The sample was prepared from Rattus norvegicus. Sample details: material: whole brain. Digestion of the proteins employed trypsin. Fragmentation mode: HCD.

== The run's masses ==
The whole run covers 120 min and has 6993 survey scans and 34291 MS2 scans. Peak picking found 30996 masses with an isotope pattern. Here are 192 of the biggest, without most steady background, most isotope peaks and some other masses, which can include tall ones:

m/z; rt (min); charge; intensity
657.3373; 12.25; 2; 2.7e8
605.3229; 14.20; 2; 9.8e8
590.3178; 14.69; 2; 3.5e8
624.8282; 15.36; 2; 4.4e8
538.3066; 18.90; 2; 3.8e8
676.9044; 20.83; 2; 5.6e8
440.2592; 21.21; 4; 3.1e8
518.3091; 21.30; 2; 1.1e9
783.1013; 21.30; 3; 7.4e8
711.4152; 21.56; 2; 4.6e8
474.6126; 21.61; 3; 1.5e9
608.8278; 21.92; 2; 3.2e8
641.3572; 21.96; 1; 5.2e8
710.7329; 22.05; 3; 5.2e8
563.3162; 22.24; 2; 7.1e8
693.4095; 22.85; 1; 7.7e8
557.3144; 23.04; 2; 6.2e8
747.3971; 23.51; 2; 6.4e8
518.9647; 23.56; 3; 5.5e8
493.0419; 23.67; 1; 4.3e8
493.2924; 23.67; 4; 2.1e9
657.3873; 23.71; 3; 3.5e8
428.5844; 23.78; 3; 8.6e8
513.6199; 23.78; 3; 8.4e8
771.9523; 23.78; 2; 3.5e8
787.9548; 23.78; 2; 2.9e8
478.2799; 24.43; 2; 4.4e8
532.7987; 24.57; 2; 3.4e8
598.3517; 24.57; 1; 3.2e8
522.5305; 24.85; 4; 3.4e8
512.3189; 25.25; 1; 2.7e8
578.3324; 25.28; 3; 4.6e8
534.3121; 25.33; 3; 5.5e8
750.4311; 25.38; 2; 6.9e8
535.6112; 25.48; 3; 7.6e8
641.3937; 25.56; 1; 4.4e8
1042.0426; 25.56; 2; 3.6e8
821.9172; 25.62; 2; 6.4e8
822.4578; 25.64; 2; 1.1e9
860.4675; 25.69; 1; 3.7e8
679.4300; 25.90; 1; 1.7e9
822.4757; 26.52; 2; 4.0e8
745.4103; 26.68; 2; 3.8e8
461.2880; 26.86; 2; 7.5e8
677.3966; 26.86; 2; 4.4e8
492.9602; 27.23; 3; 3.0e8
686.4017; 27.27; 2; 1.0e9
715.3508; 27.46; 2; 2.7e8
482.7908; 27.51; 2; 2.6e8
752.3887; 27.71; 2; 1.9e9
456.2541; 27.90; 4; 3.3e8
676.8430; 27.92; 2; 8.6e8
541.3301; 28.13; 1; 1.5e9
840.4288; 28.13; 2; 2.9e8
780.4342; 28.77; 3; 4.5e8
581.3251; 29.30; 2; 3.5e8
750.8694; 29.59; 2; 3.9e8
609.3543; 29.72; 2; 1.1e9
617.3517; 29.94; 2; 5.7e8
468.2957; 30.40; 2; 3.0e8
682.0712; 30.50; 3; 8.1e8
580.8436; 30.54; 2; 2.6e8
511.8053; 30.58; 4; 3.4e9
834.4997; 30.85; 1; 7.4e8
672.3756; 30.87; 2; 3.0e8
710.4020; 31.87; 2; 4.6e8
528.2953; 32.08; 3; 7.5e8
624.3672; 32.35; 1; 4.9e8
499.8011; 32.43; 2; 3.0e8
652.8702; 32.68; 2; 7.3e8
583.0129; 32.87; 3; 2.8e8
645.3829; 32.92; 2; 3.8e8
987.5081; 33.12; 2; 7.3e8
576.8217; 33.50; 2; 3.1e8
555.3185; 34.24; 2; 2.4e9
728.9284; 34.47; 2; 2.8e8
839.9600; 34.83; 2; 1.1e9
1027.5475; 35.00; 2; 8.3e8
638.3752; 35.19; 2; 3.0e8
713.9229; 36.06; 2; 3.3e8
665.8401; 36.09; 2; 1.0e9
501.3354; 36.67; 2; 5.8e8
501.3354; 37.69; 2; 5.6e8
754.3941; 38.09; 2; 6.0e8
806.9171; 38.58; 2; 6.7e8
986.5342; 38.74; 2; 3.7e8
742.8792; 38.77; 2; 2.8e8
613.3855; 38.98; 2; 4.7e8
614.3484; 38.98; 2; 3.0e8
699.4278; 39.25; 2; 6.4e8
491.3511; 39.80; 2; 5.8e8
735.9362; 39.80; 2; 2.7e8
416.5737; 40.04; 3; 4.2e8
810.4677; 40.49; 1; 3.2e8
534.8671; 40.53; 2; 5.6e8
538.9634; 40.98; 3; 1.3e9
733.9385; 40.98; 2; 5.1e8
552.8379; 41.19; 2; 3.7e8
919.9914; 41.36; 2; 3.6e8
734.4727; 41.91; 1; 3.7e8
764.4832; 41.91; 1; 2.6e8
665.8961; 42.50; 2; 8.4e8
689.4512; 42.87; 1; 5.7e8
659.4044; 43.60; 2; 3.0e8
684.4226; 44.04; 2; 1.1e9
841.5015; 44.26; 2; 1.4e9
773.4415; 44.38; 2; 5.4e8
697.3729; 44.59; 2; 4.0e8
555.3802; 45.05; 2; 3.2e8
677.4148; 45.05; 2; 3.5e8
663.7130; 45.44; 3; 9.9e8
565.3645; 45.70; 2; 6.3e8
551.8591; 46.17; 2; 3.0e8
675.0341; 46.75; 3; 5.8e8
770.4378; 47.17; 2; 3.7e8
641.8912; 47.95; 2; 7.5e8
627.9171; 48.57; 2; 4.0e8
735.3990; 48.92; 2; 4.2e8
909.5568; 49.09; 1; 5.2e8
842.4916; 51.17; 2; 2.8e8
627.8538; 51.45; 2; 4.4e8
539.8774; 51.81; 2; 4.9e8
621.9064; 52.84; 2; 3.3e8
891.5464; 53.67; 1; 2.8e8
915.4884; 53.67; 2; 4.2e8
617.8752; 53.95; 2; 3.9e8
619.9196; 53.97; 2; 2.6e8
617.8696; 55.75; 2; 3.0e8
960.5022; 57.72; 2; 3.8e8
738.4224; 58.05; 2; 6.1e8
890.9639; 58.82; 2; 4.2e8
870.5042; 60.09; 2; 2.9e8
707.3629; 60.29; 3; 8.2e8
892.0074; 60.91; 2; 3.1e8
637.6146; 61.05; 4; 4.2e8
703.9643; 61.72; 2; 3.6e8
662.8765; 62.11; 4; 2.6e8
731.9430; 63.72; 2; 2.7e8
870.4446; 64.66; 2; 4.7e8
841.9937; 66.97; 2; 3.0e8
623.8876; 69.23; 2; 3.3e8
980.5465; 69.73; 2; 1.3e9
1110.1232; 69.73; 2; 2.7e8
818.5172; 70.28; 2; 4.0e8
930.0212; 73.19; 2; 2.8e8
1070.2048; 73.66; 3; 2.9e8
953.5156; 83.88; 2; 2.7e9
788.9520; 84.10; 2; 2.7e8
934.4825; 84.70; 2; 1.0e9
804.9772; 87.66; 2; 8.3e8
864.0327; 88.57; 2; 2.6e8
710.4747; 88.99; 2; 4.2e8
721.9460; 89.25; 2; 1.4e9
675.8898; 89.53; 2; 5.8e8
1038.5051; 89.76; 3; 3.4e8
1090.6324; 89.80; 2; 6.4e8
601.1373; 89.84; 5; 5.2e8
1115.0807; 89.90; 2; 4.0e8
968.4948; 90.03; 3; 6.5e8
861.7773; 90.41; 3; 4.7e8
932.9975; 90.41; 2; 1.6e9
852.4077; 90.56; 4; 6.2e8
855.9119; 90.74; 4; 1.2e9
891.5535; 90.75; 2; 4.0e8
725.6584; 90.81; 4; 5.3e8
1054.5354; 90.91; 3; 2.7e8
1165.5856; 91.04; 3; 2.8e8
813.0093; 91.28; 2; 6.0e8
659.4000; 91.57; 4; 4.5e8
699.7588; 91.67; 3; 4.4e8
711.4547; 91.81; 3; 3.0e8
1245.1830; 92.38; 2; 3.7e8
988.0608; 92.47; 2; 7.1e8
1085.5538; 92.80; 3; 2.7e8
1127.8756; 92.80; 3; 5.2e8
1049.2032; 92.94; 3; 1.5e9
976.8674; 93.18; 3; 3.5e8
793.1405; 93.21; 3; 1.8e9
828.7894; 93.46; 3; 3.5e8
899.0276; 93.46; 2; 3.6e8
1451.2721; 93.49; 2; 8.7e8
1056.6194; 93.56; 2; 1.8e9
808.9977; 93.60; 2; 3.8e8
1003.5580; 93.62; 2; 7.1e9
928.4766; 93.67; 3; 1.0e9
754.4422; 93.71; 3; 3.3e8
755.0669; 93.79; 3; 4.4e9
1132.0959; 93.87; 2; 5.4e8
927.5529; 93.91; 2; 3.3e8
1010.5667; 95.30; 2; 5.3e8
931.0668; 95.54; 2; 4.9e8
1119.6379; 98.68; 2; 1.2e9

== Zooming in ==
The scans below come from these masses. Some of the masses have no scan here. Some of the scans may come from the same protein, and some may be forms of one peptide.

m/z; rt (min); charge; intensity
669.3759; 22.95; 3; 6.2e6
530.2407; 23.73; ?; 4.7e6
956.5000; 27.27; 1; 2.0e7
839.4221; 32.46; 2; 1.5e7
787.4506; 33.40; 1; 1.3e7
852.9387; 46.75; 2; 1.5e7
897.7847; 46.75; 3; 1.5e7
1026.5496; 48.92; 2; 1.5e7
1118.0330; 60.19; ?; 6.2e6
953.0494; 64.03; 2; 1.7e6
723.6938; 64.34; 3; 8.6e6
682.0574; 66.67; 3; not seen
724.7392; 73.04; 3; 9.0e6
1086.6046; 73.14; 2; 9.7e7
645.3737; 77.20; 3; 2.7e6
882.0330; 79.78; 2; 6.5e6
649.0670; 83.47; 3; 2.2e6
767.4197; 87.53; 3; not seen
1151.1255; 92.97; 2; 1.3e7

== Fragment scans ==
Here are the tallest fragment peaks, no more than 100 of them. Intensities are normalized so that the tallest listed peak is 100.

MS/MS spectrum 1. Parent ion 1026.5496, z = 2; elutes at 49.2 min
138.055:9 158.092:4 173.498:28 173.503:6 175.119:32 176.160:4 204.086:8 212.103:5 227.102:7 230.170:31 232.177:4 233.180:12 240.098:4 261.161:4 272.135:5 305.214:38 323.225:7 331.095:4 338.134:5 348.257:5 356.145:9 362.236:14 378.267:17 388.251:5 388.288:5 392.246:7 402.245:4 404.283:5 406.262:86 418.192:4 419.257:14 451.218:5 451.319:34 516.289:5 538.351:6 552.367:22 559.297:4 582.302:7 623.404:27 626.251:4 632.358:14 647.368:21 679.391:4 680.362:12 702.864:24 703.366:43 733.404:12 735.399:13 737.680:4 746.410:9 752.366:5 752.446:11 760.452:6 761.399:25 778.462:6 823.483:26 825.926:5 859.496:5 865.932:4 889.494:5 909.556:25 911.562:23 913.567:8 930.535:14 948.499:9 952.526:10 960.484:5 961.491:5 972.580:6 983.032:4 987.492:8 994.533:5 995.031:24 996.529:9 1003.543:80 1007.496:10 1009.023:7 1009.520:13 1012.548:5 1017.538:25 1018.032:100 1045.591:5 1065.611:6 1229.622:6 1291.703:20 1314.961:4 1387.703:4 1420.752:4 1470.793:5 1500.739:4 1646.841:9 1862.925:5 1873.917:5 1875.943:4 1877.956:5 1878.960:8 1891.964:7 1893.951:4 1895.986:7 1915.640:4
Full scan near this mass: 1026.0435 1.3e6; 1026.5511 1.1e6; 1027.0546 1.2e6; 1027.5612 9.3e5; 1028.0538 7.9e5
Rank 1: [TMTpro]-TPEEPELEAEATK[TMTpro] [0.99]
Source protein: Nucleolar protein 3 (Nol3, Q62881)
Labelled peaks: 305.214 is intact tag; 338.134 is internal-PEE-H2O; 356.145 is internal-PEE; 378.267 is a1; 406.262 is b1; 451.319 is y1; 552.367 is y2; 623.404 is y3; 632.358 is b3; 733.404 is a4; 752.446 is y4; 761.399 is b4; 823.483 is y5; 952.526 is y6; 987.492 is b6; 1017.538 is prec-H2O++; 1018.032 is prec-NH3++; 1065.611 is y7; 1229.622 is b8; 1291.703 is y9; 1420.752 is y10; 1500.739 is b11; 1646.841 is y12

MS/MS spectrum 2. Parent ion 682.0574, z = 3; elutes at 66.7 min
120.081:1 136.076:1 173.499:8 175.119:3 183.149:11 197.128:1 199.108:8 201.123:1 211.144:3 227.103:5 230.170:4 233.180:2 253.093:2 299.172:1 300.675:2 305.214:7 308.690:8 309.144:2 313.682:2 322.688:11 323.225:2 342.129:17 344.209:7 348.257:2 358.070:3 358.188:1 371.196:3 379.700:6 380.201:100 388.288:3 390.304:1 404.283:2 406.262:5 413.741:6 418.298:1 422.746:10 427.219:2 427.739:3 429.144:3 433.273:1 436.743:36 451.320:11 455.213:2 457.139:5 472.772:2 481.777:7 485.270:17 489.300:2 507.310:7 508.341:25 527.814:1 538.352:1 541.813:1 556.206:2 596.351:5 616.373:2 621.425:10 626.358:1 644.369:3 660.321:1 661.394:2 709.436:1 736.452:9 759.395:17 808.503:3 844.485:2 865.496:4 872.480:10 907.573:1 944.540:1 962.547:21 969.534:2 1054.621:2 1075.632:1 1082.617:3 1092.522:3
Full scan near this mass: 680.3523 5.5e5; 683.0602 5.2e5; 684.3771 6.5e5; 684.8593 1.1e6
Rank 1: [TMTpro]-TTHDLPIPEDLGK[TMTpro] [0.99]
Source protein: Cytotoxic T lymphocyte-associated protein 2 alpha (Ctla2a, D3ZHI6)
Labelled peaks: 183.149 is internal-LP-CO; 199.108 is internal-PE-CO; 211.144 is internal-LP; 227.103 is internal-PE; 253.093 is internal-HD; 305.214 is intact tag; 313.682 is b3-H2O++; 322.688 is b3++; 342.129 is internal-PED; 371.196 is b4-H2O++; 380.201 is b4++; 406.262 is b1; 427.739 is b5-H2O++; 436.743 is b5++; 451.320 is y1; 455.213 is internal-IPED; 472.772 is y6-H2O++; 481.777 is y6++; 485.270 is b6++; 489.300 is b2-H2O; 507.310 is b2; 508.341 is y2; 541.813 is b7++; 616.373 is a3; 621.425 is y3; 626.358 is b3-H2O; 644.369 is b3; 736.452 is y4; 759.395 is b4; 844.485 is a5; 865.496 is y5; 872.480 is b5; 944.540 is y6-H2O; 962.547 is y6; 969.534 is b6; 1054.621 is a7; 1075.632 is y7; 1082.617 is b7

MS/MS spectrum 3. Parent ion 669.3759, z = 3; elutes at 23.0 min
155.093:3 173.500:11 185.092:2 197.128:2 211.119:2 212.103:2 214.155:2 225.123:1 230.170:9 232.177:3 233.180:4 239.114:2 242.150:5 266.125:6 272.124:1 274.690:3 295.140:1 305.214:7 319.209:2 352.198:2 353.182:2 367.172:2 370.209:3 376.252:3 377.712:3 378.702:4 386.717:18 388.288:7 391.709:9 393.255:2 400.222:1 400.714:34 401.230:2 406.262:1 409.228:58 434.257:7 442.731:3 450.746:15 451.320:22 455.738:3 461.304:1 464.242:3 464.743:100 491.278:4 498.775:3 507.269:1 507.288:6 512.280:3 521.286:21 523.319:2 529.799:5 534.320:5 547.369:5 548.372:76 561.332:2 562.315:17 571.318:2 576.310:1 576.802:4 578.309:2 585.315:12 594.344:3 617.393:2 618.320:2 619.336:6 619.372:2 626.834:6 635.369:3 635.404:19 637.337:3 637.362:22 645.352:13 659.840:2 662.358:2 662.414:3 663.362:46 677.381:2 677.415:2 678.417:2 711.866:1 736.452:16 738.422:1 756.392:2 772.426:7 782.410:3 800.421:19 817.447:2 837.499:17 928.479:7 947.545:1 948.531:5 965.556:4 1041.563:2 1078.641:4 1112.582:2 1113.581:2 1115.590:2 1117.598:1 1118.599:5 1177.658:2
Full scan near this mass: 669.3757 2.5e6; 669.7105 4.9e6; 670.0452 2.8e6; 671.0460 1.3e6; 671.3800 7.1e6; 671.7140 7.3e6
Rank 1: [TMTpro]-EGATHQLQTTSPK[TMTpro] [0.99]
Source protein: RNA binding motif protein 26 (Rbm26, D3ZRC3)
Labelled peaks: 185.092 is internal-SP; 211.119 is internal-TH-CO; 214.155 is internal-QL-CO; 239.114 is internal-TH; 242.150 is internal-QL; 266.125 is internal-HQ; 274.690 is y2++; 305.214 is intact tag; 367.172 is internal-THQ; 370.209 is internal-QLQ; 391.709 is b5-H2O++; 400.714 is b5++; 406.262 is a1; 434.257 is b1; 451.320 is y1; 455.738 is b6-H2O++; 464.743 is b6++; 491.278 is b2; 507.269 is internal-HQLQ; 512.280 is b7-H2O++; 521.286 is b7++; 534.320 is a3; 548.372 is y2; 562.315 is b3; 576.310 is b8-H2O++; 576.802 is b8-NH3++; 585.315 is b8++; 617.393 is y3-H2O; 626.834 is b9-H2O++; 635.369 is a4; 635.404 is y3; 645.352 is b4-H2O; 663.362 is b4; 736.452 is y4; 772.426 is a5; 782.410 is b5-H2O; 800.421 is b5; 837.499 is y5; 928.479 is b6; 947.545 is y6-H2O; 948.531 is y6-NH3; 965.556 is y6; 1041.563 is b7; 1078.641 is y7

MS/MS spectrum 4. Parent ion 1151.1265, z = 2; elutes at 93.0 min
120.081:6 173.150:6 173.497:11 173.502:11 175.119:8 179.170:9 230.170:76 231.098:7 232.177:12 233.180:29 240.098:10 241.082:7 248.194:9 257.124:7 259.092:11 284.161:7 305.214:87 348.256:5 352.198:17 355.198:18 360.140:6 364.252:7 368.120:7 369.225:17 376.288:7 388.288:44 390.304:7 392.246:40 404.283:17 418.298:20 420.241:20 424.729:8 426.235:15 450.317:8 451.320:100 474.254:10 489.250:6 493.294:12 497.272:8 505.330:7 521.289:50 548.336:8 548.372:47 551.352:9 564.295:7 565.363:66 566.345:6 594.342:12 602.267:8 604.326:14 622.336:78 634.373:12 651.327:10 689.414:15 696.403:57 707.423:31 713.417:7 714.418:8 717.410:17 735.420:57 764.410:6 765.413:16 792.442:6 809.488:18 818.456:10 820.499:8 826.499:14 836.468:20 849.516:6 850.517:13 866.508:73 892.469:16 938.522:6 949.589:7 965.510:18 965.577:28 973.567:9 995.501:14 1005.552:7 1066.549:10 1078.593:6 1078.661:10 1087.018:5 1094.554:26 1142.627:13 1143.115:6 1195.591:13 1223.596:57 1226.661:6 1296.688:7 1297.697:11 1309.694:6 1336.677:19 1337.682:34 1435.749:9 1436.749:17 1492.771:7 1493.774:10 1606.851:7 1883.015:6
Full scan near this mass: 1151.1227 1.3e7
Rank 1: [TMTpro]-SETITEEELVGLMNK[TMTpro] [0.99]
Source protein: Carbonyl reductase [NADPH] 1 (Cbr1, P47727)
Labelled peaks: 231.098 is internal-ET; 241.082 is internal-EE-H2O; 259.092 is internal-EE; 305.214 is intact tag; 360.140 is internal-TEE; 364.252 is a1; 392.246 is b1; 451.320 is y1; 493.294 is a2; 521.289 is b2; 548.336 is y2-NH3; 565.363 is y2; 594.342 is a3; 604.326 is b3-H2O; 622.336 is b3; 696.403 is y3; 707.423 is a4; 717.410 is b4-H2O; 735.420 is b4; 809.488 is y4; 818.456 is b5-H2O; 836.468 is b5; 866.508 is y5; 965.510 is b6; 965.577 is y6; 1078.661 is y7; 1094.554 is b7; 1223.596 is b8; 1336.677 is b9; 1435.749 is b10; 1492.771 is b11; 1493.774 is b11 13C

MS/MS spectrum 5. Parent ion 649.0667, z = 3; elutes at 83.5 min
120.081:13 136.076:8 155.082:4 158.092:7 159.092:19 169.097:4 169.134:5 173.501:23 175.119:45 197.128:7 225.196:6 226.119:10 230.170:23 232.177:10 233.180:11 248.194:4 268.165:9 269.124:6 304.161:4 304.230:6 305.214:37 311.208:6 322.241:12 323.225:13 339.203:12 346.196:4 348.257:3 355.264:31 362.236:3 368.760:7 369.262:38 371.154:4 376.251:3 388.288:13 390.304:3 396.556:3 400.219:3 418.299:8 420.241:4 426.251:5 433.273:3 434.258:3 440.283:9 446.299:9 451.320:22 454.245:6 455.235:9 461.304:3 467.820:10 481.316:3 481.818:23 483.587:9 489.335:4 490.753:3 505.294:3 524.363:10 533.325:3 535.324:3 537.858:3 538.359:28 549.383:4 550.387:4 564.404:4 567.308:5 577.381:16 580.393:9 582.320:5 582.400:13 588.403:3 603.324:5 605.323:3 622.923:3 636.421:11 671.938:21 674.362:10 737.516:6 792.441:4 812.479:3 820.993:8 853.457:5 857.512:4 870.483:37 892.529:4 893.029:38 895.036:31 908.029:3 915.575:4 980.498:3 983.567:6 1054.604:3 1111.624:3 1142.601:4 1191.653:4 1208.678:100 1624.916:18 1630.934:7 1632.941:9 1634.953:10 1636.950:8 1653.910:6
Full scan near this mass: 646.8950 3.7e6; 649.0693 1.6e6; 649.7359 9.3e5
Rank 1: [TMTpro]-K[TMTpro]PGALPVAWLER [0.99]
Source protein: Glycosylphosphatidylinositol anchor attachment 1 (Gpaa1, F7EVW7)
Labelled peaks: 158.092 is y1-NH3; 159.092 is imm. W; 175.119 is y1; 226.119 is internal-PGA; 268.165 is internal-PVA; 304.161 is y2; 305.214 is intact tag; 339.203 is internal-PGAL; 369.262 is b1++; 400.219 is y3-NH3; 446.299 is b3++; 454.245 is internal-PVAW; 481.818 is b4++; 535.324 is internal-PGALPV; 538.359 is b5++; 603.324 is y4; 636.421 is b7++; 671.938 is b8++; 674.362 is y5; 737.516 is b1; 853.457 is y7-NH3; 870.483 is y7; 983.567 is y8; 1054.604 is y9; 1111.624 is y10; 1191.653 is y11-NH3; 1208.678 is y11

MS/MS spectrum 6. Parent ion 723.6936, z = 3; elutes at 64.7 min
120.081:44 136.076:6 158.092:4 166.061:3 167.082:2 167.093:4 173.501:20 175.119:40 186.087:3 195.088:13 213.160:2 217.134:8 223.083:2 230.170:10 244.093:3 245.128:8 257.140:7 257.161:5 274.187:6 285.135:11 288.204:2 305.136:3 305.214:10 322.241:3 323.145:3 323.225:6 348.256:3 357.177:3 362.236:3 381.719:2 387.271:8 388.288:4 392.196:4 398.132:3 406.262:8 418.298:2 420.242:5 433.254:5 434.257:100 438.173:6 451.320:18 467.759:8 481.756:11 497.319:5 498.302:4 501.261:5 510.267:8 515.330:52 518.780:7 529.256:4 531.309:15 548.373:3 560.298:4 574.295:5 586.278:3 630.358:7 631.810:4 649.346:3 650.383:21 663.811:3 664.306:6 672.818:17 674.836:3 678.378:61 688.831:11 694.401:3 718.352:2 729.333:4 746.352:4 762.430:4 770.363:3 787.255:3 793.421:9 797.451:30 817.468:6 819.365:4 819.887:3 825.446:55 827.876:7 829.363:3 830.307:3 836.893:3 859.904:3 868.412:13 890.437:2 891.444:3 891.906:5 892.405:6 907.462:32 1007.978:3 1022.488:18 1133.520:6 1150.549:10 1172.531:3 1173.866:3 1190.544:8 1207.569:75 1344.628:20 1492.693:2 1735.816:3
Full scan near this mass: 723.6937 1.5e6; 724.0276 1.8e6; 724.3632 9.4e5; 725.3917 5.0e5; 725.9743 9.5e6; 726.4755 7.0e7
Rank 1: [TMTpro]-EPFFHGQDNYDQLVR [0.99]
Source protein: Casein kinase II subunit alpha (Csnk2a2, F7FH41)
Labelled peaks: 120.081 is imm. F; 136.076 is imm. Y; 158.092 is y1-NH3; 167.093 is internal-HG-CO; 175.119 is y1; 186.087 is internal-GQ; 195.088 is internal-HG; 213.160 is internal-LV; 217.134 is internal-PF-CO; 244.093 is internal-QD; 245.128 is internal-PF; 257.140 is internal-FH-CO; 257.161 is y2-NH3; 274.187 is y2; 285.135 is internal-FH; 305.214 is intact tag; 323.145 is internal-HGQ; 357.177 is internal-DQL; 387.271 is y3; 392.196 is internal-PFF; 406.262 is a1; 434.257 is b1; 438.173 is internal-HGQD; 481.756 is b5++; 497.319 is y4-H2O; 498.302 is y4-NH3; 501.261 is b6-H2O++; 510.267 is b6++; 515.330 is y4; 529.256 is internal-PFFH; 531.309 is b2; 574.295 is b7++; 586.278 is internal-PFFHG; 630.358 is y5; 631.810 is b8++; 650.383 is a3; 663.811 is y11-H2O++; 664.306 is y11-NH3++; 672.818 is y11++; 678.378 is b3; 688.831 is b9++; 746.352 is y12++; 770.363 is b10++; 793.421 is y6; 797.451 is a4; 819.365 is b11-NH3++; 819.887 is y13++; 825.446 is b4; 827.876 is b11++; 859.904 is y14-NH3++; 868.412 is y14++; 890.437 is y7-NH3; 891.444 is y7-NH3 13C; 891.906 is b12++; 892.405 is b12++ 13C; 907.462 is y7; 1022.488 is y8; 1133.520 is y9-NH3; 1150.549 is y9; 1190.544 is y10-NH3; 1207.569 is y10; 1344.628 is y11; 1735.816 is y14

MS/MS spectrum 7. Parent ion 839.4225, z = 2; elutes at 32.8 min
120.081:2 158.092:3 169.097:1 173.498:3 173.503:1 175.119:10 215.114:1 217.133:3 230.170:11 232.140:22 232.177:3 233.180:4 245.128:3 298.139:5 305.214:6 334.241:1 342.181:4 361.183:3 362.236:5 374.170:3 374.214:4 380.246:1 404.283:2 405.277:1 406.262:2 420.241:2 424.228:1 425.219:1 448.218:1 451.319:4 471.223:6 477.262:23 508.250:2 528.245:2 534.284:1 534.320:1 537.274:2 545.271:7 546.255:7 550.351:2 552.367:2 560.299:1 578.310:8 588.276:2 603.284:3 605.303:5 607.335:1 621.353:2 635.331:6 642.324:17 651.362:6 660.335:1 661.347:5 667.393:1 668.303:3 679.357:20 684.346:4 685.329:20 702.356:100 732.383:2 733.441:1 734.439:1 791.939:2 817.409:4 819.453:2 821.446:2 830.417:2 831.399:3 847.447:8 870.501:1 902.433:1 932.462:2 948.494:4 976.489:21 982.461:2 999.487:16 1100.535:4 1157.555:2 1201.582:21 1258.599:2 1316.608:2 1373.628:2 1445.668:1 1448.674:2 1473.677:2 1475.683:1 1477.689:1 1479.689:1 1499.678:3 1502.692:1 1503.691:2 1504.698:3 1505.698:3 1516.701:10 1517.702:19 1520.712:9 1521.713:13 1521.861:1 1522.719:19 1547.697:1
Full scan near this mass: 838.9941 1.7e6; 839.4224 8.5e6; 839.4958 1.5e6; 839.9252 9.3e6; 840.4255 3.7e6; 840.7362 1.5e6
Rank 1: [TMTpro]-GDTTPAEPPFEGR [0.99]
Source protein: Basal cell adhesion molecule (Bcam, Q9ESS6)
Labelled peaks: 120.081 is imm. F; 158.092 is y1-NH3; 169.097 is internal-PA; 175.119 is y1; 215.114 is y2-NH3; 217.133 is internal-PF-CO; 232.140 is y2; 245.128 is internal-PF; 298.139 is internal-PAE; 305.214 is intact tag; 334.241 is a1; 342.181 is internal-PPF; 361.183 is y3; 362.236 is b1; 374.170 is internal-PFE; 471.223 is internal-EPPF; 477.262 is b2; 508.250 is y4; 528.245 is internal-PPFEG; 560.299 is b3-H2O; 578.310 is b3; 588.276 is y5-NH3; 605.303 is y5; 651.362 is a4; 661.347 is b4-H2O; 679.357 is b4; 684.346 is y6-H2O; 685.329 is y6-NH3; 702.356 is y6; 819.453 is a6; 830.417 is prec-H2O++; 831.399 is y7; 847.447 is b6; 902.433 is y8; 948.494 is a7; 976.489 is b7; 982.461 is y9-NH3; 999.487 is y9; 1100.535 is y10; 1201.582 is y11; 1316.608 is y12

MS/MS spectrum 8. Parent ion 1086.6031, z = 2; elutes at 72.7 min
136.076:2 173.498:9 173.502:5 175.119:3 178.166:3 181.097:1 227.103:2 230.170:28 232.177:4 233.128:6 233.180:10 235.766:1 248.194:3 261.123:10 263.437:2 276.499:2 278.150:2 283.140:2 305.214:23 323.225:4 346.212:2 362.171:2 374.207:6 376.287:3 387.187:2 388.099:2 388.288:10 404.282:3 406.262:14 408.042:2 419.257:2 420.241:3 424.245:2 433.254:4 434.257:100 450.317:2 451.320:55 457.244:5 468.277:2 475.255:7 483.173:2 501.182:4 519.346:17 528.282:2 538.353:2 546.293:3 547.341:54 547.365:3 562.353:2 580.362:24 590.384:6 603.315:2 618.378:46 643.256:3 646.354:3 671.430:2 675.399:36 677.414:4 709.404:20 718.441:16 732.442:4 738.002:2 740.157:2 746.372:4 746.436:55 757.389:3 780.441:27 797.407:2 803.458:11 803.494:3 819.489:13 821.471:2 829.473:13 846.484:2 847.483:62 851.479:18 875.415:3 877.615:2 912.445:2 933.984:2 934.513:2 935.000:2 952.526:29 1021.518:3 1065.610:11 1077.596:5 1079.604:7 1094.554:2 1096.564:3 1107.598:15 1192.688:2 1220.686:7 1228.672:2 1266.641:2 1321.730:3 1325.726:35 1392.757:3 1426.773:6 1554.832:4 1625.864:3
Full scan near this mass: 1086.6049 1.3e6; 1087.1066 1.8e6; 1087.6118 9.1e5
Rank 1: [TMTpro]-EIAGATPYITAAEEK[TMTpro] [0.99]
Source protein: MICOS complex subunit Mic60 (Immt, Q3KR86)
Labelled peaks: 136.076 is imm. Y; 233.128 is internal-PY-CO; 261.123 is internal-PY; 305.214 is intact tag; 362.171 is internal-TPY; 374.207 is internal-PYI; 406.262 is a1; 434.257 is b1; 451.320 is y1; 475.255 is internal-TPYI; 519.346 is a2; 546.293 is internal-PYITA; 547.341 is b2; 562.353 is y2-H2O; 580.362 is y2; 590.384 is a3; 618.378 is b3; 675.399 is b4; 709.404 is y3; 718.441 is a5; 746.436 is b5; 780.441 is y4; 819.489 is a6; 829.473 is b6-H2O; 847.483 is b6; 851.479 is y5; 934.513 is y6-H2O; 952.526 is y6; 1065.610 is y7; 1077.596 is prec-H2O++; 1079.604 is a8; 1107.598 is b8; 1192.688 is a9; 1220.686 is b9; 1228.672 is y8; 1321.730 is b10; 1325.726 is y9; 1392.757 is b11; 1426.773 is y10; 1554.832 is y12; 1625.864 is y13

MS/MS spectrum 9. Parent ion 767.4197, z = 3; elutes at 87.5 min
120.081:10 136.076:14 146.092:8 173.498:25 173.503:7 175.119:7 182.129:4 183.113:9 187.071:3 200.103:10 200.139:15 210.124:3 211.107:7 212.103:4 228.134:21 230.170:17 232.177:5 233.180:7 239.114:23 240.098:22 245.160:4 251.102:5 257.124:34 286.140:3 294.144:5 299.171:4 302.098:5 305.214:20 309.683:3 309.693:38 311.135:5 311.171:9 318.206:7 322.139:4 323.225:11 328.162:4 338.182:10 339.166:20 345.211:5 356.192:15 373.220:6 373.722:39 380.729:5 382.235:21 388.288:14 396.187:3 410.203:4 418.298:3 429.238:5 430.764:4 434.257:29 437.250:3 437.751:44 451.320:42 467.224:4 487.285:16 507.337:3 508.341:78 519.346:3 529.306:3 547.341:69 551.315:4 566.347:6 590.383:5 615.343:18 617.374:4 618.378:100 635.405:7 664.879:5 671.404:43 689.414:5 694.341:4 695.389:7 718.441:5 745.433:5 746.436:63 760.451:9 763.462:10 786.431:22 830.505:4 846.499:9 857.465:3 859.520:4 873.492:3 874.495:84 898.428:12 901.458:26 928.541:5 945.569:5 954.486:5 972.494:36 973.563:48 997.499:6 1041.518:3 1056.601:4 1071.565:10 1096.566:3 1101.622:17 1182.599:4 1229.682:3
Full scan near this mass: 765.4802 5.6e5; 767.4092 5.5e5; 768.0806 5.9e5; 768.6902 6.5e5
Rank 1: [TMTpro]-ELAQQVQQVADDYGK[TMTpro] [0.99]
Source protein: RNA helicase (Ddx17, A6HSS3)
Labelled peaks: 136.076 is imm. Y; 187.071 is internal-AD; 200.103 is internal-AQ; 200.139 is internal-QV-CO; 228.134 is internal-QV; 257.124 is internal-QQ; 286.140 is internal-VAD; 299.171 is internal-QVA; 302.098 is internal-ADD; 305.214 is intact tag; 328.162 is internal-AQQ; 356.192 is internal-QQV; 434.257 is b1; 451.320 is y1; 508.341 is y2; 519.346 is a2; 547.341 is b2; 590.383 is a3; 618.378 is b3; 671.404 is y3; 718.441 is a4; 746.436 is b4; 786.431 is y4; 846.499 is a5; 857.465 is b5-NH3; 874.495 is b5; 901.458 is y5; 945.569 is a6; 954.486 is y6-H2O; 972.494 is y6; 973.563 is b6; 1071.565 is y7; 1101.622 is b7; 1182.599 is y8-NH3; 1229.682 is b8

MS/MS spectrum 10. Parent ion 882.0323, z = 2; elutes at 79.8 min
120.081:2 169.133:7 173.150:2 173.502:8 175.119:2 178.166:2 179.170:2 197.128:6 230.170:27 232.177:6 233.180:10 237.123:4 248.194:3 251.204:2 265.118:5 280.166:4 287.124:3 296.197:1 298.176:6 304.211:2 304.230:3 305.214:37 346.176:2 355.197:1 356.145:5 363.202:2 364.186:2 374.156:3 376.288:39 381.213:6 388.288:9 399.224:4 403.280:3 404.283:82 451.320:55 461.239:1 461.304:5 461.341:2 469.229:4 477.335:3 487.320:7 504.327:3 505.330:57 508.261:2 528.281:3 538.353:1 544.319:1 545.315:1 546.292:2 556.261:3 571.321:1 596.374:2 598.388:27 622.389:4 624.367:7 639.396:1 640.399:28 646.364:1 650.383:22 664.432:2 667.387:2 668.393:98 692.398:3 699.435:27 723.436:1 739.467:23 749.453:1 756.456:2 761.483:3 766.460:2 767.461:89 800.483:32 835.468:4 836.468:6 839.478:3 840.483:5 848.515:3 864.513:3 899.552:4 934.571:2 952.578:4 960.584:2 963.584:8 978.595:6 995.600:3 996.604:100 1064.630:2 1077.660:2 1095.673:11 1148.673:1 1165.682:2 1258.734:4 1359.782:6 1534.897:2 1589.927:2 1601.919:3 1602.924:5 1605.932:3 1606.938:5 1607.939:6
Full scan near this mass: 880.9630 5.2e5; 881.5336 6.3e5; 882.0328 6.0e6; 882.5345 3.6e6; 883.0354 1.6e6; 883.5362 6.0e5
Rank 1: [TMTpro]-VTYVPVTTFK[TMTpro] [0.99]
Source protein: Large ribosomal subunit protein eL31 (Rpl31, P62902)
Labelled peaks: 120.081 is imm. F; 169.133 is internal-VP-CO; 197.128 is internal-VP; 237.123 is internal-TY-CO; 265.118 is internal-TY; 280.166 is internal-PVT-H2O; 296.197 is internal-VPV; 298.176 is internal-PVT; 305.214 is intact tag; 346.176 is internal-TYV-H2O; 364.186 is internal-TYV; 376.288 is a1; 399.224 is internal-PVTT; 404.283 is b1; 451.320 is y1; 461.239 is internal-TYVP; 477.335 is a2; 487.320 is b2-H2O; 505.330 is b2; 546.292 is internal-PVTTF; 598.388 is y2; 640.399 is a3; 650.383 is b3-H2O; 668.393 is b3; 699.435 is y3; 739.467 is a4; 749.453 is b4-H2O; 767.461 is b4; 800.483 is y4; 864.513 is b5; 899.552 is y5; 963.584 is b6; 978.595 is y6-H2O; 996.604 is y6; 1064.630 is b7; 1077.660 is y7-H2O; 1095.673 is y7; 1165.682 is b8; 1258.734 is y8; 1359.782 is y9

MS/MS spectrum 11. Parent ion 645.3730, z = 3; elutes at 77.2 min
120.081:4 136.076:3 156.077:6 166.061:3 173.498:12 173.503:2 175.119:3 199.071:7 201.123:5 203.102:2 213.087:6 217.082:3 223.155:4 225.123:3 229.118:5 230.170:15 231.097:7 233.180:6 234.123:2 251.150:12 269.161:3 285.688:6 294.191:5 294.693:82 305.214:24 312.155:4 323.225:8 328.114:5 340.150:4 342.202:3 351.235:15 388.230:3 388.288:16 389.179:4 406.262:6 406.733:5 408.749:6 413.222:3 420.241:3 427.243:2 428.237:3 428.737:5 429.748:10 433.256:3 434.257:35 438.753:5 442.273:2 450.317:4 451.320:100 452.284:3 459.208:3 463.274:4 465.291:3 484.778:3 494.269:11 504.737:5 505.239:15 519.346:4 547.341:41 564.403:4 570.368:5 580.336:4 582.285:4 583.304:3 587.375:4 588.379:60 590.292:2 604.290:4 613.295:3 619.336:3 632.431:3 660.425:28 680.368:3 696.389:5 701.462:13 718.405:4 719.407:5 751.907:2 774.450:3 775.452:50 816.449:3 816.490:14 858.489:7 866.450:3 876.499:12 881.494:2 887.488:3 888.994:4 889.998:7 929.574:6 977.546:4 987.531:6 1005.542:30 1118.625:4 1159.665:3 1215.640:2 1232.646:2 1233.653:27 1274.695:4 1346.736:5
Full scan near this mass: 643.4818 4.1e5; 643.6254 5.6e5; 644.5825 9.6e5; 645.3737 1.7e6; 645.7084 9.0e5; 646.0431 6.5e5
Rank 1: [TMTpro]-ELLDTELDLHK[TMTpro] [0.99]
Source protein: a variant or close relative of RNA binding motif protein 26 (Rbm26, D3ZRC3)
Labelled peaks: 199.071 is internal-DT-H2O; 201.123 is internal-LD-CO; 203.102 is internal-TE-CO; 213.087 is internal-TE-H2O; 217.082 is internal-DT; 223.155 is internal-LH-CO; 229.118 is internal-LD; 231.097 is internal-TE; 251.150 is internal-LH; 294.693 is y2++; 305.214 is intact tag; 342.202 is internal-LLD; 351.235 is y3++; 406.262 is a1; 408.749 is y4++; 434.257 is b1; 451.320 is y1; 459.208 is internal-LDTE; 465.291 is y5++; 519.346 is a2; 547.341 is b2; 570.368 is y2-H2O; 580.336 is y7++; 588.379 is y2; 632.431 is a3; 660.425 is b3; 701.462 is y3; 775.452 is b4; 816.490 is y4; 858.489 is b5-H2O; 876.499 is b5; 929.574 is y5; 977.546 is a6; 987.531 is b6-H2O; 1005.542 is b6; 1118.625 is b7; 1159.665 is y7; 1215.640 is b8-H2O; 1233.653 is b8; 1274.695 is y8; 1346.736 is b9

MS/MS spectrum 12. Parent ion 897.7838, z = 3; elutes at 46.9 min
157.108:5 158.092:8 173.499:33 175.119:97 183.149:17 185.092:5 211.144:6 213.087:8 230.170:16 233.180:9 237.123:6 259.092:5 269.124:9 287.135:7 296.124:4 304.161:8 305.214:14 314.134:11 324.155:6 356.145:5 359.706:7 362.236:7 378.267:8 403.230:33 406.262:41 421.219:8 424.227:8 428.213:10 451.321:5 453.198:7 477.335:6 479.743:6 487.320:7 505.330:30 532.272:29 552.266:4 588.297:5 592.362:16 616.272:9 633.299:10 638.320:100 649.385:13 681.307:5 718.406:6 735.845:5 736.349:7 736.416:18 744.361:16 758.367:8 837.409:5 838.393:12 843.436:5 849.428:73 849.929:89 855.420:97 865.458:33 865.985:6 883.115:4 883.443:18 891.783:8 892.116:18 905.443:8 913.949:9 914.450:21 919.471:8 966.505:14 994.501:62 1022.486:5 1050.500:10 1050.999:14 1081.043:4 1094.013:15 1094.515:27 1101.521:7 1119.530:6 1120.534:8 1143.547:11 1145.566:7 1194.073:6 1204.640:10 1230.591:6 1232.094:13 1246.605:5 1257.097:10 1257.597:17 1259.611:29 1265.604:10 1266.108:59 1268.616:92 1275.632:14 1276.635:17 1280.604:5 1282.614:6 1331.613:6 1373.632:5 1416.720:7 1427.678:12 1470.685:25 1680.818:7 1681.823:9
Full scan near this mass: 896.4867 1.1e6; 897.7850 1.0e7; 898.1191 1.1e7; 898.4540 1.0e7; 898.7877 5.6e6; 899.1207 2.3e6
Rank 1: [TMTpro]-TVSGSEEPLPDTYRPPEEVER [0.99]
Source protein: Opalin (Opalin, A0ABK0LHC2)
Labelled peaks: 157.108 is y1-H2O; 158.092 is y1-NH3; 175.119 is y1; 183.149 is internal-PL-CO; 185.092 is internal-PD-CO; 211.144 is internal-PL; 213.087 is internal-PD; 259.092 is internal-EE; 287.135 is y2-NH3; 296.124 is internal-PDT-H2O; 304.161 is y2; 305.214 is intact tag; 314.134 is internal-PDT; 324.155 is internal-PPE; 356.145 is internal-EEP; 378.267 is a1; 403.230 is y3; 406.262 is b1; 421.219 is internal-TYR; 428.213 is y7++; 453.198 is internal-PPEE; 477.335 is a2; 487.320 is b2-H2O; 505.330 is b2; 532.272 is y4; 552.266 is internal-PPEEV; 592.362 is b3; 633.299 is internal-PDTYR; 638.320 is y10++; 649.385 is b4; 681.307 is internal-PPEEVE; 718.406 is b5-H2O; 735.845 is y12-NH3++; 736.349 is y12-NH3++ 13C; 736.416 is b5; 744.361 is y12++; 758.367 is y6; 837.409 is y7-H2O; 838.393 is y7-NH3; 849.428 is y14++; 849.929 is y14++ 13C; 855.420 is y7; 865.458 is b6; 891.783 is prec-H2O+++; 892.116 is prec-NH3+++; 905.443 is y15-NH3++; 913.949 is y15++; 966.505 is a7; 994.501 is b7; 1050.500 is y18++; 1050.999 is y18++ 13C; 1094.013 is y19++; 1094.515 is y19++ 13C; 1143.547 is y20++; 1204.640 is b9; 1275.632 is y10; 1276.635 is y10 13C; 1373.632 is y11-NH3; 1416.720 is b11; 1470.685 is y12-NH3; 1680.818 is b13; 1681.823 is b13 13C

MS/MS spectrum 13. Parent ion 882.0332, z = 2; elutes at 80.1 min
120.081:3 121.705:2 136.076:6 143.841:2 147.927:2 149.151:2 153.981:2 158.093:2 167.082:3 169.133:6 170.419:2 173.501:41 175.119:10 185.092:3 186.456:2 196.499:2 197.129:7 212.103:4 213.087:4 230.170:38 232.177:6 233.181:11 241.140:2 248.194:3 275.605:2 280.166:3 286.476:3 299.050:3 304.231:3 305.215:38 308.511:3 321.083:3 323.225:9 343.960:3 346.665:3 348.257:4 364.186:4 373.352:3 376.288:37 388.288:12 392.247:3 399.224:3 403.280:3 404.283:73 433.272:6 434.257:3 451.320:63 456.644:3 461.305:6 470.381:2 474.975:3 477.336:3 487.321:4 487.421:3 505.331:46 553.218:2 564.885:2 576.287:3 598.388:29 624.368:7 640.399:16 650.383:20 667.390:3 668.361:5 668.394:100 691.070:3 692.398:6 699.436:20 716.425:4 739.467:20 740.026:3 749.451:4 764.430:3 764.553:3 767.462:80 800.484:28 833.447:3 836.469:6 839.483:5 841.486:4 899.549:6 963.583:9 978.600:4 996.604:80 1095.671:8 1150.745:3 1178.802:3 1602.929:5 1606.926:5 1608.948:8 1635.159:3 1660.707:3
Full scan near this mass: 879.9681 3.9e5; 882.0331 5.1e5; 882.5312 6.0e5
The same precursor as scan 10 and at about the same time. The peaks in common include scan 10's b6, y1, y2, y3, y4, y5, y6 and y7.
Rank 1: [TMTpro]-VTYVPVTTFK[TMTpro] [0.99]
Source protein: Large ribosomal subunit protein eL31 (Rpl31, P62902)
Labelled peaks: 120.081 is imm. F; 136.076 is imm. Y; 169.133 is internal-VP-CO; 197.129 is internal-VP; 305.215 is intact tag; 364.186 is internal-TYV; 376.288 is a1; 399.224 is internal-PVTT; 404.283 is b1; 451.320 is y1; 477.336 is a2; 487.321 is b2-H2O; 505.331 is b2; 598.388 is y2; 640.399 is a3; 650.383 is b3-H2O; 668.394 is b3; 699.436 is y3; 739.467 is a4; 749.451 is b4-H2O; 767.462 is b4; 800.484 is y4; 899.549 is y5; 963.583 is b6; 978.600 is y6-H2O; 996.604 is y6; 1095.671 is y7

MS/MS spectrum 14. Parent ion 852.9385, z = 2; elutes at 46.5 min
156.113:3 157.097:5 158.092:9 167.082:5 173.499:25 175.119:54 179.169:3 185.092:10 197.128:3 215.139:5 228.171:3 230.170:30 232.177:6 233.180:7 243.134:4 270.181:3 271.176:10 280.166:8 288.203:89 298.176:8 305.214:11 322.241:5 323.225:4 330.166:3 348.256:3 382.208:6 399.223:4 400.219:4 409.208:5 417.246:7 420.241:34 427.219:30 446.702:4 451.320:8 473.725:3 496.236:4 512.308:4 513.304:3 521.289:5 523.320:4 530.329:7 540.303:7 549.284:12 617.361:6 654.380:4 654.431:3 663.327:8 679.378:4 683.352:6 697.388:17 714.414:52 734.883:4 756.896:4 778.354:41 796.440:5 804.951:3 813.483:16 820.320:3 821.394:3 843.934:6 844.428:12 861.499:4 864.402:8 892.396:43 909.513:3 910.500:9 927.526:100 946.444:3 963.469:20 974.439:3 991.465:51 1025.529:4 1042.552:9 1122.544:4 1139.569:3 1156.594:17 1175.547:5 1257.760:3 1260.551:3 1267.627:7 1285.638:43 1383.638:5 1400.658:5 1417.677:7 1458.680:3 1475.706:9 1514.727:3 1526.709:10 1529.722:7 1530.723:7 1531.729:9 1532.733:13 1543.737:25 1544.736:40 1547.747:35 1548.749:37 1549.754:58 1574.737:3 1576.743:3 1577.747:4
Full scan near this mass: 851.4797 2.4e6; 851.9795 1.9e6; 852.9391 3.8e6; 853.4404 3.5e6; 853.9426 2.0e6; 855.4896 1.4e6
Rank 1: [TMTpro]-DENDNVPSIEIR [0.99]
Source protein: Protocadherin 7 (Pcdh7, A0A8I6AB03)
Labelled peaks: 157.097 is internal-PS-CO; 158.092 is y1-NH3; 167.082 is internal-PS-H2O; 175.119 is y1; 185.092 is internal-PS; 197.128 is internal-VP; 215.139 is internal-IE-CO; 243.134 is internal-IE; 271.176 is y2-NH3; 280.166 is internal-PSI-H2O; 288.203 is y2; 298.176 is internal-PSI; 305.214 is intact tag; 330.166 is internal-SIE; 400.219 is y3-NH3; 417.246 is y3; 420.241 is b1; 427.219 is internal-PSIE; 513.304 is y4-NH3; 521.289 is a2; 530.329 is y4; 540.303 is internal-PSIEI; 549.284 is b2; 617.361 is y5; 663.327 is b3; 697.388 is y6-NH3; 714.414 is y6; 778.354 is b4; 813.483 is y7; 843.934 is prec-H2O++; 844.428 is prec-NH3++; 864.402 is a5; 892.396 is b5; 909.513 is y8-H2O; 910.500 is y8-NH3; 927.526 is y8; 963.469 is a6; 974.439 is b6-NH3; 991.465 is b6; 1025.529 is y9-NH3; 1042.552 is y9; 1139.569 is y10-NH3; 1156.594 is y10; 1175.547 is b8; 1267.627 is y11-H2O; 1285.638 is y11; 1400.658 is b10-NH3; 1417.677 is b10

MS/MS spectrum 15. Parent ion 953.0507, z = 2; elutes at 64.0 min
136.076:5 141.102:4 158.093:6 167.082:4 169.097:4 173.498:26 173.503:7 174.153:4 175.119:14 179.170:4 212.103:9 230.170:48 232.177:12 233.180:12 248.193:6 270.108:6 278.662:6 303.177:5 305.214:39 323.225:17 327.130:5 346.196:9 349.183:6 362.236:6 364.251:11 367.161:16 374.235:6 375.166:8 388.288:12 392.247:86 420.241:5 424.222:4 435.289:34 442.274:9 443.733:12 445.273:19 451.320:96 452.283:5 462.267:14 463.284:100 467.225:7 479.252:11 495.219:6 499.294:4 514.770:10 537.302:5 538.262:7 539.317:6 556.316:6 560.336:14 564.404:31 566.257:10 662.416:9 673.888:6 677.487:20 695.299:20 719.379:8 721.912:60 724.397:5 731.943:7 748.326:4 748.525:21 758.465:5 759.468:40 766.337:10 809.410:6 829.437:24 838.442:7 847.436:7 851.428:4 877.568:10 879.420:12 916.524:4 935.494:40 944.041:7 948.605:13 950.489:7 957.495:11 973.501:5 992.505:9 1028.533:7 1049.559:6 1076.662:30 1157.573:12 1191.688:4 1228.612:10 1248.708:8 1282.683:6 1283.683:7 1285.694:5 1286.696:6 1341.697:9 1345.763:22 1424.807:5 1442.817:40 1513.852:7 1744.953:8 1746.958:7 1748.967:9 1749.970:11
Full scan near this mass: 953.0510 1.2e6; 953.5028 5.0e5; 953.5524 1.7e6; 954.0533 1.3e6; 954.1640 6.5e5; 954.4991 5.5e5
Rank 1: [TMTpro]-SAPPGDGAAEALLK[TMTpro] [0.99]
Source protein: Fatty acid desaturase 6 (Fads6, D3ZEE9)
Labelled peaks: 141.102 is internal-AP-CO; 169.097 is internal-AP; 270.108 is internal-PGD; 305.214 is intact tag; 327.130 is internal-PGDG; 364.251 is a1; 367.161 is internal-PPGD; 392.247 is b1; 435.289 is a2; 445.273 is b2-H2O; 451.320 is y1; 463.284 is b2; 495.219 is internal-PPGDGA; 560.336 is b3; 564.404 is y2; 677.487 is y3; 721.912 is y12++; 748.525 is y4; 829.437 is b6; 877.568 is y5; 944.041 is prec-H2O++; 948.605 is y6; 957.495 is b8; 1028.533 is b9; 1076.662 is y8; 1157.573 is b10; 1191.688 is y9; 1228.612 is b11; 1248.708 is y10; 1341.697 is b12; 1345.763 is y11; 1424.807 is y12-H2O; 1442.817 is y12; 1513.852 is y13

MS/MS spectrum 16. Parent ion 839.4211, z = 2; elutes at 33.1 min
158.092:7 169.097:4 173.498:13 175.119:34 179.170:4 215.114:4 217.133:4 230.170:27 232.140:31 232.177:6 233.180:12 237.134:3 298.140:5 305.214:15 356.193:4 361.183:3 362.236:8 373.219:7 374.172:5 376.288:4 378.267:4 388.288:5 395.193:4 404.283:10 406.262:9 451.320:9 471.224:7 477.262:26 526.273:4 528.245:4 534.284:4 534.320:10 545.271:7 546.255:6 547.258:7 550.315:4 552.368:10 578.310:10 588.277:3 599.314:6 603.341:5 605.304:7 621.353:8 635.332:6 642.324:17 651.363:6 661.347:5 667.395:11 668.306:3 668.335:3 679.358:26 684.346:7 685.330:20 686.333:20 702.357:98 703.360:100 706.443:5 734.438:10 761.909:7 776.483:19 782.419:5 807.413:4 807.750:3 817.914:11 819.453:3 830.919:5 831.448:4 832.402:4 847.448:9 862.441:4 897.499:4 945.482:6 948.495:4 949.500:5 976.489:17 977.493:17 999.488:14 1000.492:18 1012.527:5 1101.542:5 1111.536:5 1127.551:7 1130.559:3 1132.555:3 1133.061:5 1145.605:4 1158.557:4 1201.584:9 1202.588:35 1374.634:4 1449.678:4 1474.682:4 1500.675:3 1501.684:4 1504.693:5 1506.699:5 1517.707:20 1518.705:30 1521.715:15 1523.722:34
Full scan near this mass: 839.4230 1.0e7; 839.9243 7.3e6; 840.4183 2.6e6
Same precursor as scan 7 and at about the same time. Shared peaks include that scan's b7, y1, y2, y3, y5, y6, y9 and y11.
Rank 1: [TMTpro]-GDTTPAEPPFEGR [0.99]
Source protein: Basal cell adhesion molecule (Bcam, Q9ESS6)
Labelled peaks: 158.092 is y1-NH3; 175.119 is y1; 215.114 is y2-NH3; 232.140 is y2; 298.140 is internal-PAE; 305.214 is intact tag; 361.183 is y3; 362.236 is b1; 374.172 is internal-PFE; 395.193 is internal-PAEP; 471.224 is internal-EPPF; 477.262 is b2; 528.245 is internal-PPFEG; 550.315 is a3; 578.310 is b3; 588.277 is y5-NH3; 605.304 is y5; 651.363 is a4; 661.347 is b4-H2O; 679.358 is b4; 684.346 is y6-H2O; 685.330 is y6-NH3; 702.357 is y6; 819.453 is a6; 847.448 is b6; 948.495 is a7; 976.489 is b7; 977.493 is b7 13C; 999.488 is y9; 1201.584 is y11

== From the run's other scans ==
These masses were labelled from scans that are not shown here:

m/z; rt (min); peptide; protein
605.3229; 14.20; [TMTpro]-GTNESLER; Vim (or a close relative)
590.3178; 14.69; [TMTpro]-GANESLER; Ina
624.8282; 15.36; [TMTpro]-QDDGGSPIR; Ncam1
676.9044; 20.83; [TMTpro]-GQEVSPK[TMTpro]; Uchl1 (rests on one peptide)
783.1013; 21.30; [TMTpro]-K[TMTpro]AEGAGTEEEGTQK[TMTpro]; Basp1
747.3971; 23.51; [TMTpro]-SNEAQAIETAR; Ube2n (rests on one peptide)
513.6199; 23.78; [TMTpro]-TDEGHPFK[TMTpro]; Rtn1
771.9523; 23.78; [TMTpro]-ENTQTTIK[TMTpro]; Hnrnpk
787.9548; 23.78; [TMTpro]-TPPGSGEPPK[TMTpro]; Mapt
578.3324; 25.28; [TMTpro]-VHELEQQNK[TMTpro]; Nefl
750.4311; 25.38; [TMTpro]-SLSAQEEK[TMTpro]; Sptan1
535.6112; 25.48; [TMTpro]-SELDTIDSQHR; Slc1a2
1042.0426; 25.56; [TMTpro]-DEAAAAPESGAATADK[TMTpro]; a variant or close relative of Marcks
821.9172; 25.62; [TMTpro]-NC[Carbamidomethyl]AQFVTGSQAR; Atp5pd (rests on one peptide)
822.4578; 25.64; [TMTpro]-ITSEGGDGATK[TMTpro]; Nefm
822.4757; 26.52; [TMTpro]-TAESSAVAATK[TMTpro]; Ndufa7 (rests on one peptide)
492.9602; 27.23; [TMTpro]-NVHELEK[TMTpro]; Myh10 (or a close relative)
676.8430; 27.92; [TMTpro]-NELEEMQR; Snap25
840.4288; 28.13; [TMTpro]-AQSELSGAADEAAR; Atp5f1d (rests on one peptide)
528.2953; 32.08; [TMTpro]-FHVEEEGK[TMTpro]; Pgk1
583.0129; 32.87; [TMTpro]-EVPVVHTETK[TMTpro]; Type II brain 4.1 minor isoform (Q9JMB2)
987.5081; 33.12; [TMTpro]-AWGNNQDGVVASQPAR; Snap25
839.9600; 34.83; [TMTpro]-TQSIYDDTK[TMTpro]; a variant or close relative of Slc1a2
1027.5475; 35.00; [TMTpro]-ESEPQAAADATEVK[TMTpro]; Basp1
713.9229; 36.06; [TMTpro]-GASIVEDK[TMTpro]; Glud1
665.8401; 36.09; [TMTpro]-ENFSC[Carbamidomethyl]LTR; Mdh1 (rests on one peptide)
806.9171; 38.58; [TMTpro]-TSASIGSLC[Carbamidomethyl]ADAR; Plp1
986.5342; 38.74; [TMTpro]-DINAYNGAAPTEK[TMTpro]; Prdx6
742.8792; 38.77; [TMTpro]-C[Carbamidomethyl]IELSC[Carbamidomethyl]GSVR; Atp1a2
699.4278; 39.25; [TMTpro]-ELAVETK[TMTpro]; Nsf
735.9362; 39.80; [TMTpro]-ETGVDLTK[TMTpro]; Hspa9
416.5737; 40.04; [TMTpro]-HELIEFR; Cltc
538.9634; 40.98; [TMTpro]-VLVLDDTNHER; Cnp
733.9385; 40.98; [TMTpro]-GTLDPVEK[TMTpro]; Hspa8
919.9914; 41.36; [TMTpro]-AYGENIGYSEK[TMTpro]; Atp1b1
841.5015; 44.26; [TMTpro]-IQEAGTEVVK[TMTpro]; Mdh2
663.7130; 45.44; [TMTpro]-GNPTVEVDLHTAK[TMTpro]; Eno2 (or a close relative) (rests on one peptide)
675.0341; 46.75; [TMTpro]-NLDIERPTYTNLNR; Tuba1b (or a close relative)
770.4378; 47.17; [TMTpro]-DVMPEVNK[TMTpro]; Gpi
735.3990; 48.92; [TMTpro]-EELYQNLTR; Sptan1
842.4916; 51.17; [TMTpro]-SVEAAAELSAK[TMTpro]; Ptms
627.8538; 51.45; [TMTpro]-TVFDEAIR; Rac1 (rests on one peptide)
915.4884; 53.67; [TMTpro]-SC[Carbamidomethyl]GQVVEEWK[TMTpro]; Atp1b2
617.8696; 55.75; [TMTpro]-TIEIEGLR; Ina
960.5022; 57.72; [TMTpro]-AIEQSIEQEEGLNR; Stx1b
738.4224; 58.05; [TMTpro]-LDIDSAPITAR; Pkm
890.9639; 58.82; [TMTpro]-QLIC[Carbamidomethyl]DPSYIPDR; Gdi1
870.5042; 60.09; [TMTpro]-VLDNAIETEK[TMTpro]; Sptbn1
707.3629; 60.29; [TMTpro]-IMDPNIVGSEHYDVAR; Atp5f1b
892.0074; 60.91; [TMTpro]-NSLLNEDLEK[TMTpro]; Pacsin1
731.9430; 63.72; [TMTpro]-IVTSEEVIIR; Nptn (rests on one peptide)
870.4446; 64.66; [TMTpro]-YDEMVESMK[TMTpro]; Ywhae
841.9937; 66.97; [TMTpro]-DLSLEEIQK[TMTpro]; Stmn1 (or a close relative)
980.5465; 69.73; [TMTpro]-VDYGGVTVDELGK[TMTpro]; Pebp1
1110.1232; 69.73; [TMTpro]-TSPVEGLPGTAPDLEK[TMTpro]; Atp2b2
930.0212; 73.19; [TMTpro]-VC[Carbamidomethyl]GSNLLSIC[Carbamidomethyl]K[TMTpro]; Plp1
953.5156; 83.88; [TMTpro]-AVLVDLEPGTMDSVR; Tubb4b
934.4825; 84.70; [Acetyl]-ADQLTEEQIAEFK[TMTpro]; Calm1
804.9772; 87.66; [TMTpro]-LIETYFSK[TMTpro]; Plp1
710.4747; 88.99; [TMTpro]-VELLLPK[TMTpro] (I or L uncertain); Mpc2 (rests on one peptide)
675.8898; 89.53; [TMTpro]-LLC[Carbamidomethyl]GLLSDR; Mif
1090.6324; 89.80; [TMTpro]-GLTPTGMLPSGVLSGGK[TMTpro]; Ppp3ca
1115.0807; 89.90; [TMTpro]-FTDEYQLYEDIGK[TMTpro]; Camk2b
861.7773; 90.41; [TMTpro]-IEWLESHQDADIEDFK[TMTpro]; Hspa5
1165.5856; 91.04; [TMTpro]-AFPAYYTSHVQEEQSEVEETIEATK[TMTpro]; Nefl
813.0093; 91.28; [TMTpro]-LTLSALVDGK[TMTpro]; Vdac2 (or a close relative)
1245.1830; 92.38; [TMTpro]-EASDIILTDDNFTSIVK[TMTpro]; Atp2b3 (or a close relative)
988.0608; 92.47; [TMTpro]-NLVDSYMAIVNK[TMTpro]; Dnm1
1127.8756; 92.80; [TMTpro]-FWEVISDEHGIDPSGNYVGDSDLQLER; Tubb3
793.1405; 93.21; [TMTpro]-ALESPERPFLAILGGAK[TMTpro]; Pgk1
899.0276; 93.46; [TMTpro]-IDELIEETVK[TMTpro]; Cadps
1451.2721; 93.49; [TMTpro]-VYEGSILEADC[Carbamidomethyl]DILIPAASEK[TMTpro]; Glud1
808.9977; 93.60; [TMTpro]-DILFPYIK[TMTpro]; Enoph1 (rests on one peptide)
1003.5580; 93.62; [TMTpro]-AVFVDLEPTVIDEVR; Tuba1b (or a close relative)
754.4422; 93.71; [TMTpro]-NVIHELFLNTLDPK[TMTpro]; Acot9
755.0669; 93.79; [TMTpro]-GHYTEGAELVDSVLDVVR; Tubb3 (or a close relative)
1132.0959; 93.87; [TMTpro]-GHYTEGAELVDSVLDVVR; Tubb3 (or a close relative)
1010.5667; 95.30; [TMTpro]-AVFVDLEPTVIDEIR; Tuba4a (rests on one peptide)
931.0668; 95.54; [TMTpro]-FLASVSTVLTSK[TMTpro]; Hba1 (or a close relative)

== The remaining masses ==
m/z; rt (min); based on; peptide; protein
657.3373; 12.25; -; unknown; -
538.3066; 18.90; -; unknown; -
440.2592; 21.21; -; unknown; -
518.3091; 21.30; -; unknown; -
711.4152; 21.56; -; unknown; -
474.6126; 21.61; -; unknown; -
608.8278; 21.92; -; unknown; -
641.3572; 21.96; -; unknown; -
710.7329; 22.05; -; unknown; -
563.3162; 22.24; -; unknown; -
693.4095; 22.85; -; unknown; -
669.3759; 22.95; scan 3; [TMTpro]-EGATHQLQTTSPK[TMTpro]; Rbm26
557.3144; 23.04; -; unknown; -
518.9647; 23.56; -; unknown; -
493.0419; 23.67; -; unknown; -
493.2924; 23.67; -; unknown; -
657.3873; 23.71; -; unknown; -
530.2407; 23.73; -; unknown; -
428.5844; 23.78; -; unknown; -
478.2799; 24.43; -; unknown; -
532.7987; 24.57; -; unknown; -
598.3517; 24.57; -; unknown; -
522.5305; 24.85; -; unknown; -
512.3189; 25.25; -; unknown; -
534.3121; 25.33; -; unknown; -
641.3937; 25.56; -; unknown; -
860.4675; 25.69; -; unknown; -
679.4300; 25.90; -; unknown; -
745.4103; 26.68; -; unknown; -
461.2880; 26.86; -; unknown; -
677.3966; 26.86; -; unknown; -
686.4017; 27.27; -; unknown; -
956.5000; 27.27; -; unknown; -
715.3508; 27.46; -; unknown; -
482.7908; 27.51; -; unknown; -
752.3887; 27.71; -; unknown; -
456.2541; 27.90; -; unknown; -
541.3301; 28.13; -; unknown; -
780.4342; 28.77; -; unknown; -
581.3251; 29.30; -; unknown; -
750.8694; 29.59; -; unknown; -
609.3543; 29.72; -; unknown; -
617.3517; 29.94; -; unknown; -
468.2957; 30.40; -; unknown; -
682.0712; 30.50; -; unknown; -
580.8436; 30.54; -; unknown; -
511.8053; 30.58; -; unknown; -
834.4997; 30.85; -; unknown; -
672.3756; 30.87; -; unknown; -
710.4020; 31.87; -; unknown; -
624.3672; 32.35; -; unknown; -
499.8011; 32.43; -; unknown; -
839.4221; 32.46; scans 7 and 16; [TMTpro]-GDTTPAEPPFEGR; Bcam
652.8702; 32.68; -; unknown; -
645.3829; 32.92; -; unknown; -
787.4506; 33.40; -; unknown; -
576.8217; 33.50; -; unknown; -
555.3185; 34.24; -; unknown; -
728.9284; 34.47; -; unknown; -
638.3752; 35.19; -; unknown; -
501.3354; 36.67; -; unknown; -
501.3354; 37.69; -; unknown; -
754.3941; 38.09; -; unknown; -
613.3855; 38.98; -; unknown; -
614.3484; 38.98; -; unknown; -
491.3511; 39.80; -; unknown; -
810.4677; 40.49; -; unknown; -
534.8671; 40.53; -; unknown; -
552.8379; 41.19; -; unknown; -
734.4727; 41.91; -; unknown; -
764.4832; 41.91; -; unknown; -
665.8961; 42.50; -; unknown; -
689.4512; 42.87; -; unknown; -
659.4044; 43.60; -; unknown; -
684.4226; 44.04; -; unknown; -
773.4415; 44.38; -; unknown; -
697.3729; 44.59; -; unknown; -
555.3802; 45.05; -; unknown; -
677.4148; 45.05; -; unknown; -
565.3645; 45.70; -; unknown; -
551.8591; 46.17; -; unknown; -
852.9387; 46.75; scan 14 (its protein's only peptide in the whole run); [TMTpro]-DENDNVPSIEIR; Pcdh7 (rests on one peptide)
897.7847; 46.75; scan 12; [TMTpro]-TVSGSEEPLPDTYRPPEEVER; Opalin
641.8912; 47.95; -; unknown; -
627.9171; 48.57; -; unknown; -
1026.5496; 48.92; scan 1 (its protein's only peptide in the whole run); [TMTpro]-TPEEPELEAEATK[TMTpro]; Nol3 (rests on one peptide)
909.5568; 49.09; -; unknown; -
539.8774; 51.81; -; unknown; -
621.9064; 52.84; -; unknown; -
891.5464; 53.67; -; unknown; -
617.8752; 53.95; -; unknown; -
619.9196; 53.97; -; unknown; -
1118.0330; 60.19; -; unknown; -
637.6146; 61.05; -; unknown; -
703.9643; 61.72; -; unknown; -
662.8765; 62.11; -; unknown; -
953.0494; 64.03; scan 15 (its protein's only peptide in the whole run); [TMTpro]-SAPPGDGAAEALLK[TMTpro]; Fads6 (rests on one peptide)
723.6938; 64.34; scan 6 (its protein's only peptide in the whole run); [TMTpro]-EPFFHGQDNYDQLVR; Csnk2a2 (rests on one peptide)
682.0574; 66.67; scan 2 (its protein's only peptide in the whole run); [TMTpro]-TTHDLPIPEDLGK[TMTpro]; Ctla2a (rests on one peptide)
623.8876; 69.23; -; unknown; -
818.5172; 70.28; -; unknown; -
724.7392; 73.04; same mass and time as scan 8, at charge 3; [TMTpro]-EIAGATPYITAAEEK[TMTpro]; Immt
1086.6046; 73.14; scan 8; [TMTpro]-EIAGATPYITAAEEK[TMTpro]; Immt
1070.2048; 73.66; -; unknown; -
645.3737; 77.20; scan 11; [TMTpro]-ELLDTELDLHK[TMTpro]; a variant or close relative of Rbm26
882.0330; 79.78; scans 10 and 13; [TMTpro]-VTYVPVTTFK[TMTpro]; Rpl31
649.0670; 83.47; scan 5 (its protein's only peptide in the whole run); [TMTpro]-K[TMTpro]PGALPVAWLER; Gpaa1 (rests on one peptide)
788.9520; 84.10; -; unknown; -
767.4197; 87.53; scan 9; [TMTpro]-ELAQQVQQVADDYGK[TMTpro]; Ddx17
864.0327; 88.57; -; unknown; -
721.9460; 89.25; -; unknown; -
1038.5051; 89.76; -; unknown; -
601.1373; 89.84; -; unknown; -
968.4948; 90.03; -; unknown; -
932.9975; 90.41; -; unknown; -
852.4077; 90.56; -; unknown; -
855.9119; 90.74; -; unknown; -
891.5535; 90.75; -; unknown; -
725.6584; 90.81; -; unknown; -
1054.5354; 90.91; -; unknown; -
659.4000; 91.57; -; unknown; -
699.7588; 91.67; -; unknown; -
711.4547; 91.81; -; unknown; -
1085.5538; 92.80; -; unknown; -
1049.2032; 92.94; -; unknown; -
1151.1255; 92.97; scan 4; [TMTpro]-SETITEEELVGLMNK[TMTpro]; Cbr1
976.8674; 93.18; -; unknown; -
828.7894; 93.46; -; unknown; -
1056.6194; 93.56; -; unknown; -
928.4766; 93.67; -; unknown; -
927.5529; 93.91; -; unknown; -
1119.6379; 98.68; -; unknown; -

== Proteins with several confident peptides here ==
- Scans 3 and 11: 2 peptides of RNA binding motif protein 26 (Rbm26, D3ZRC3) or of its close relatives.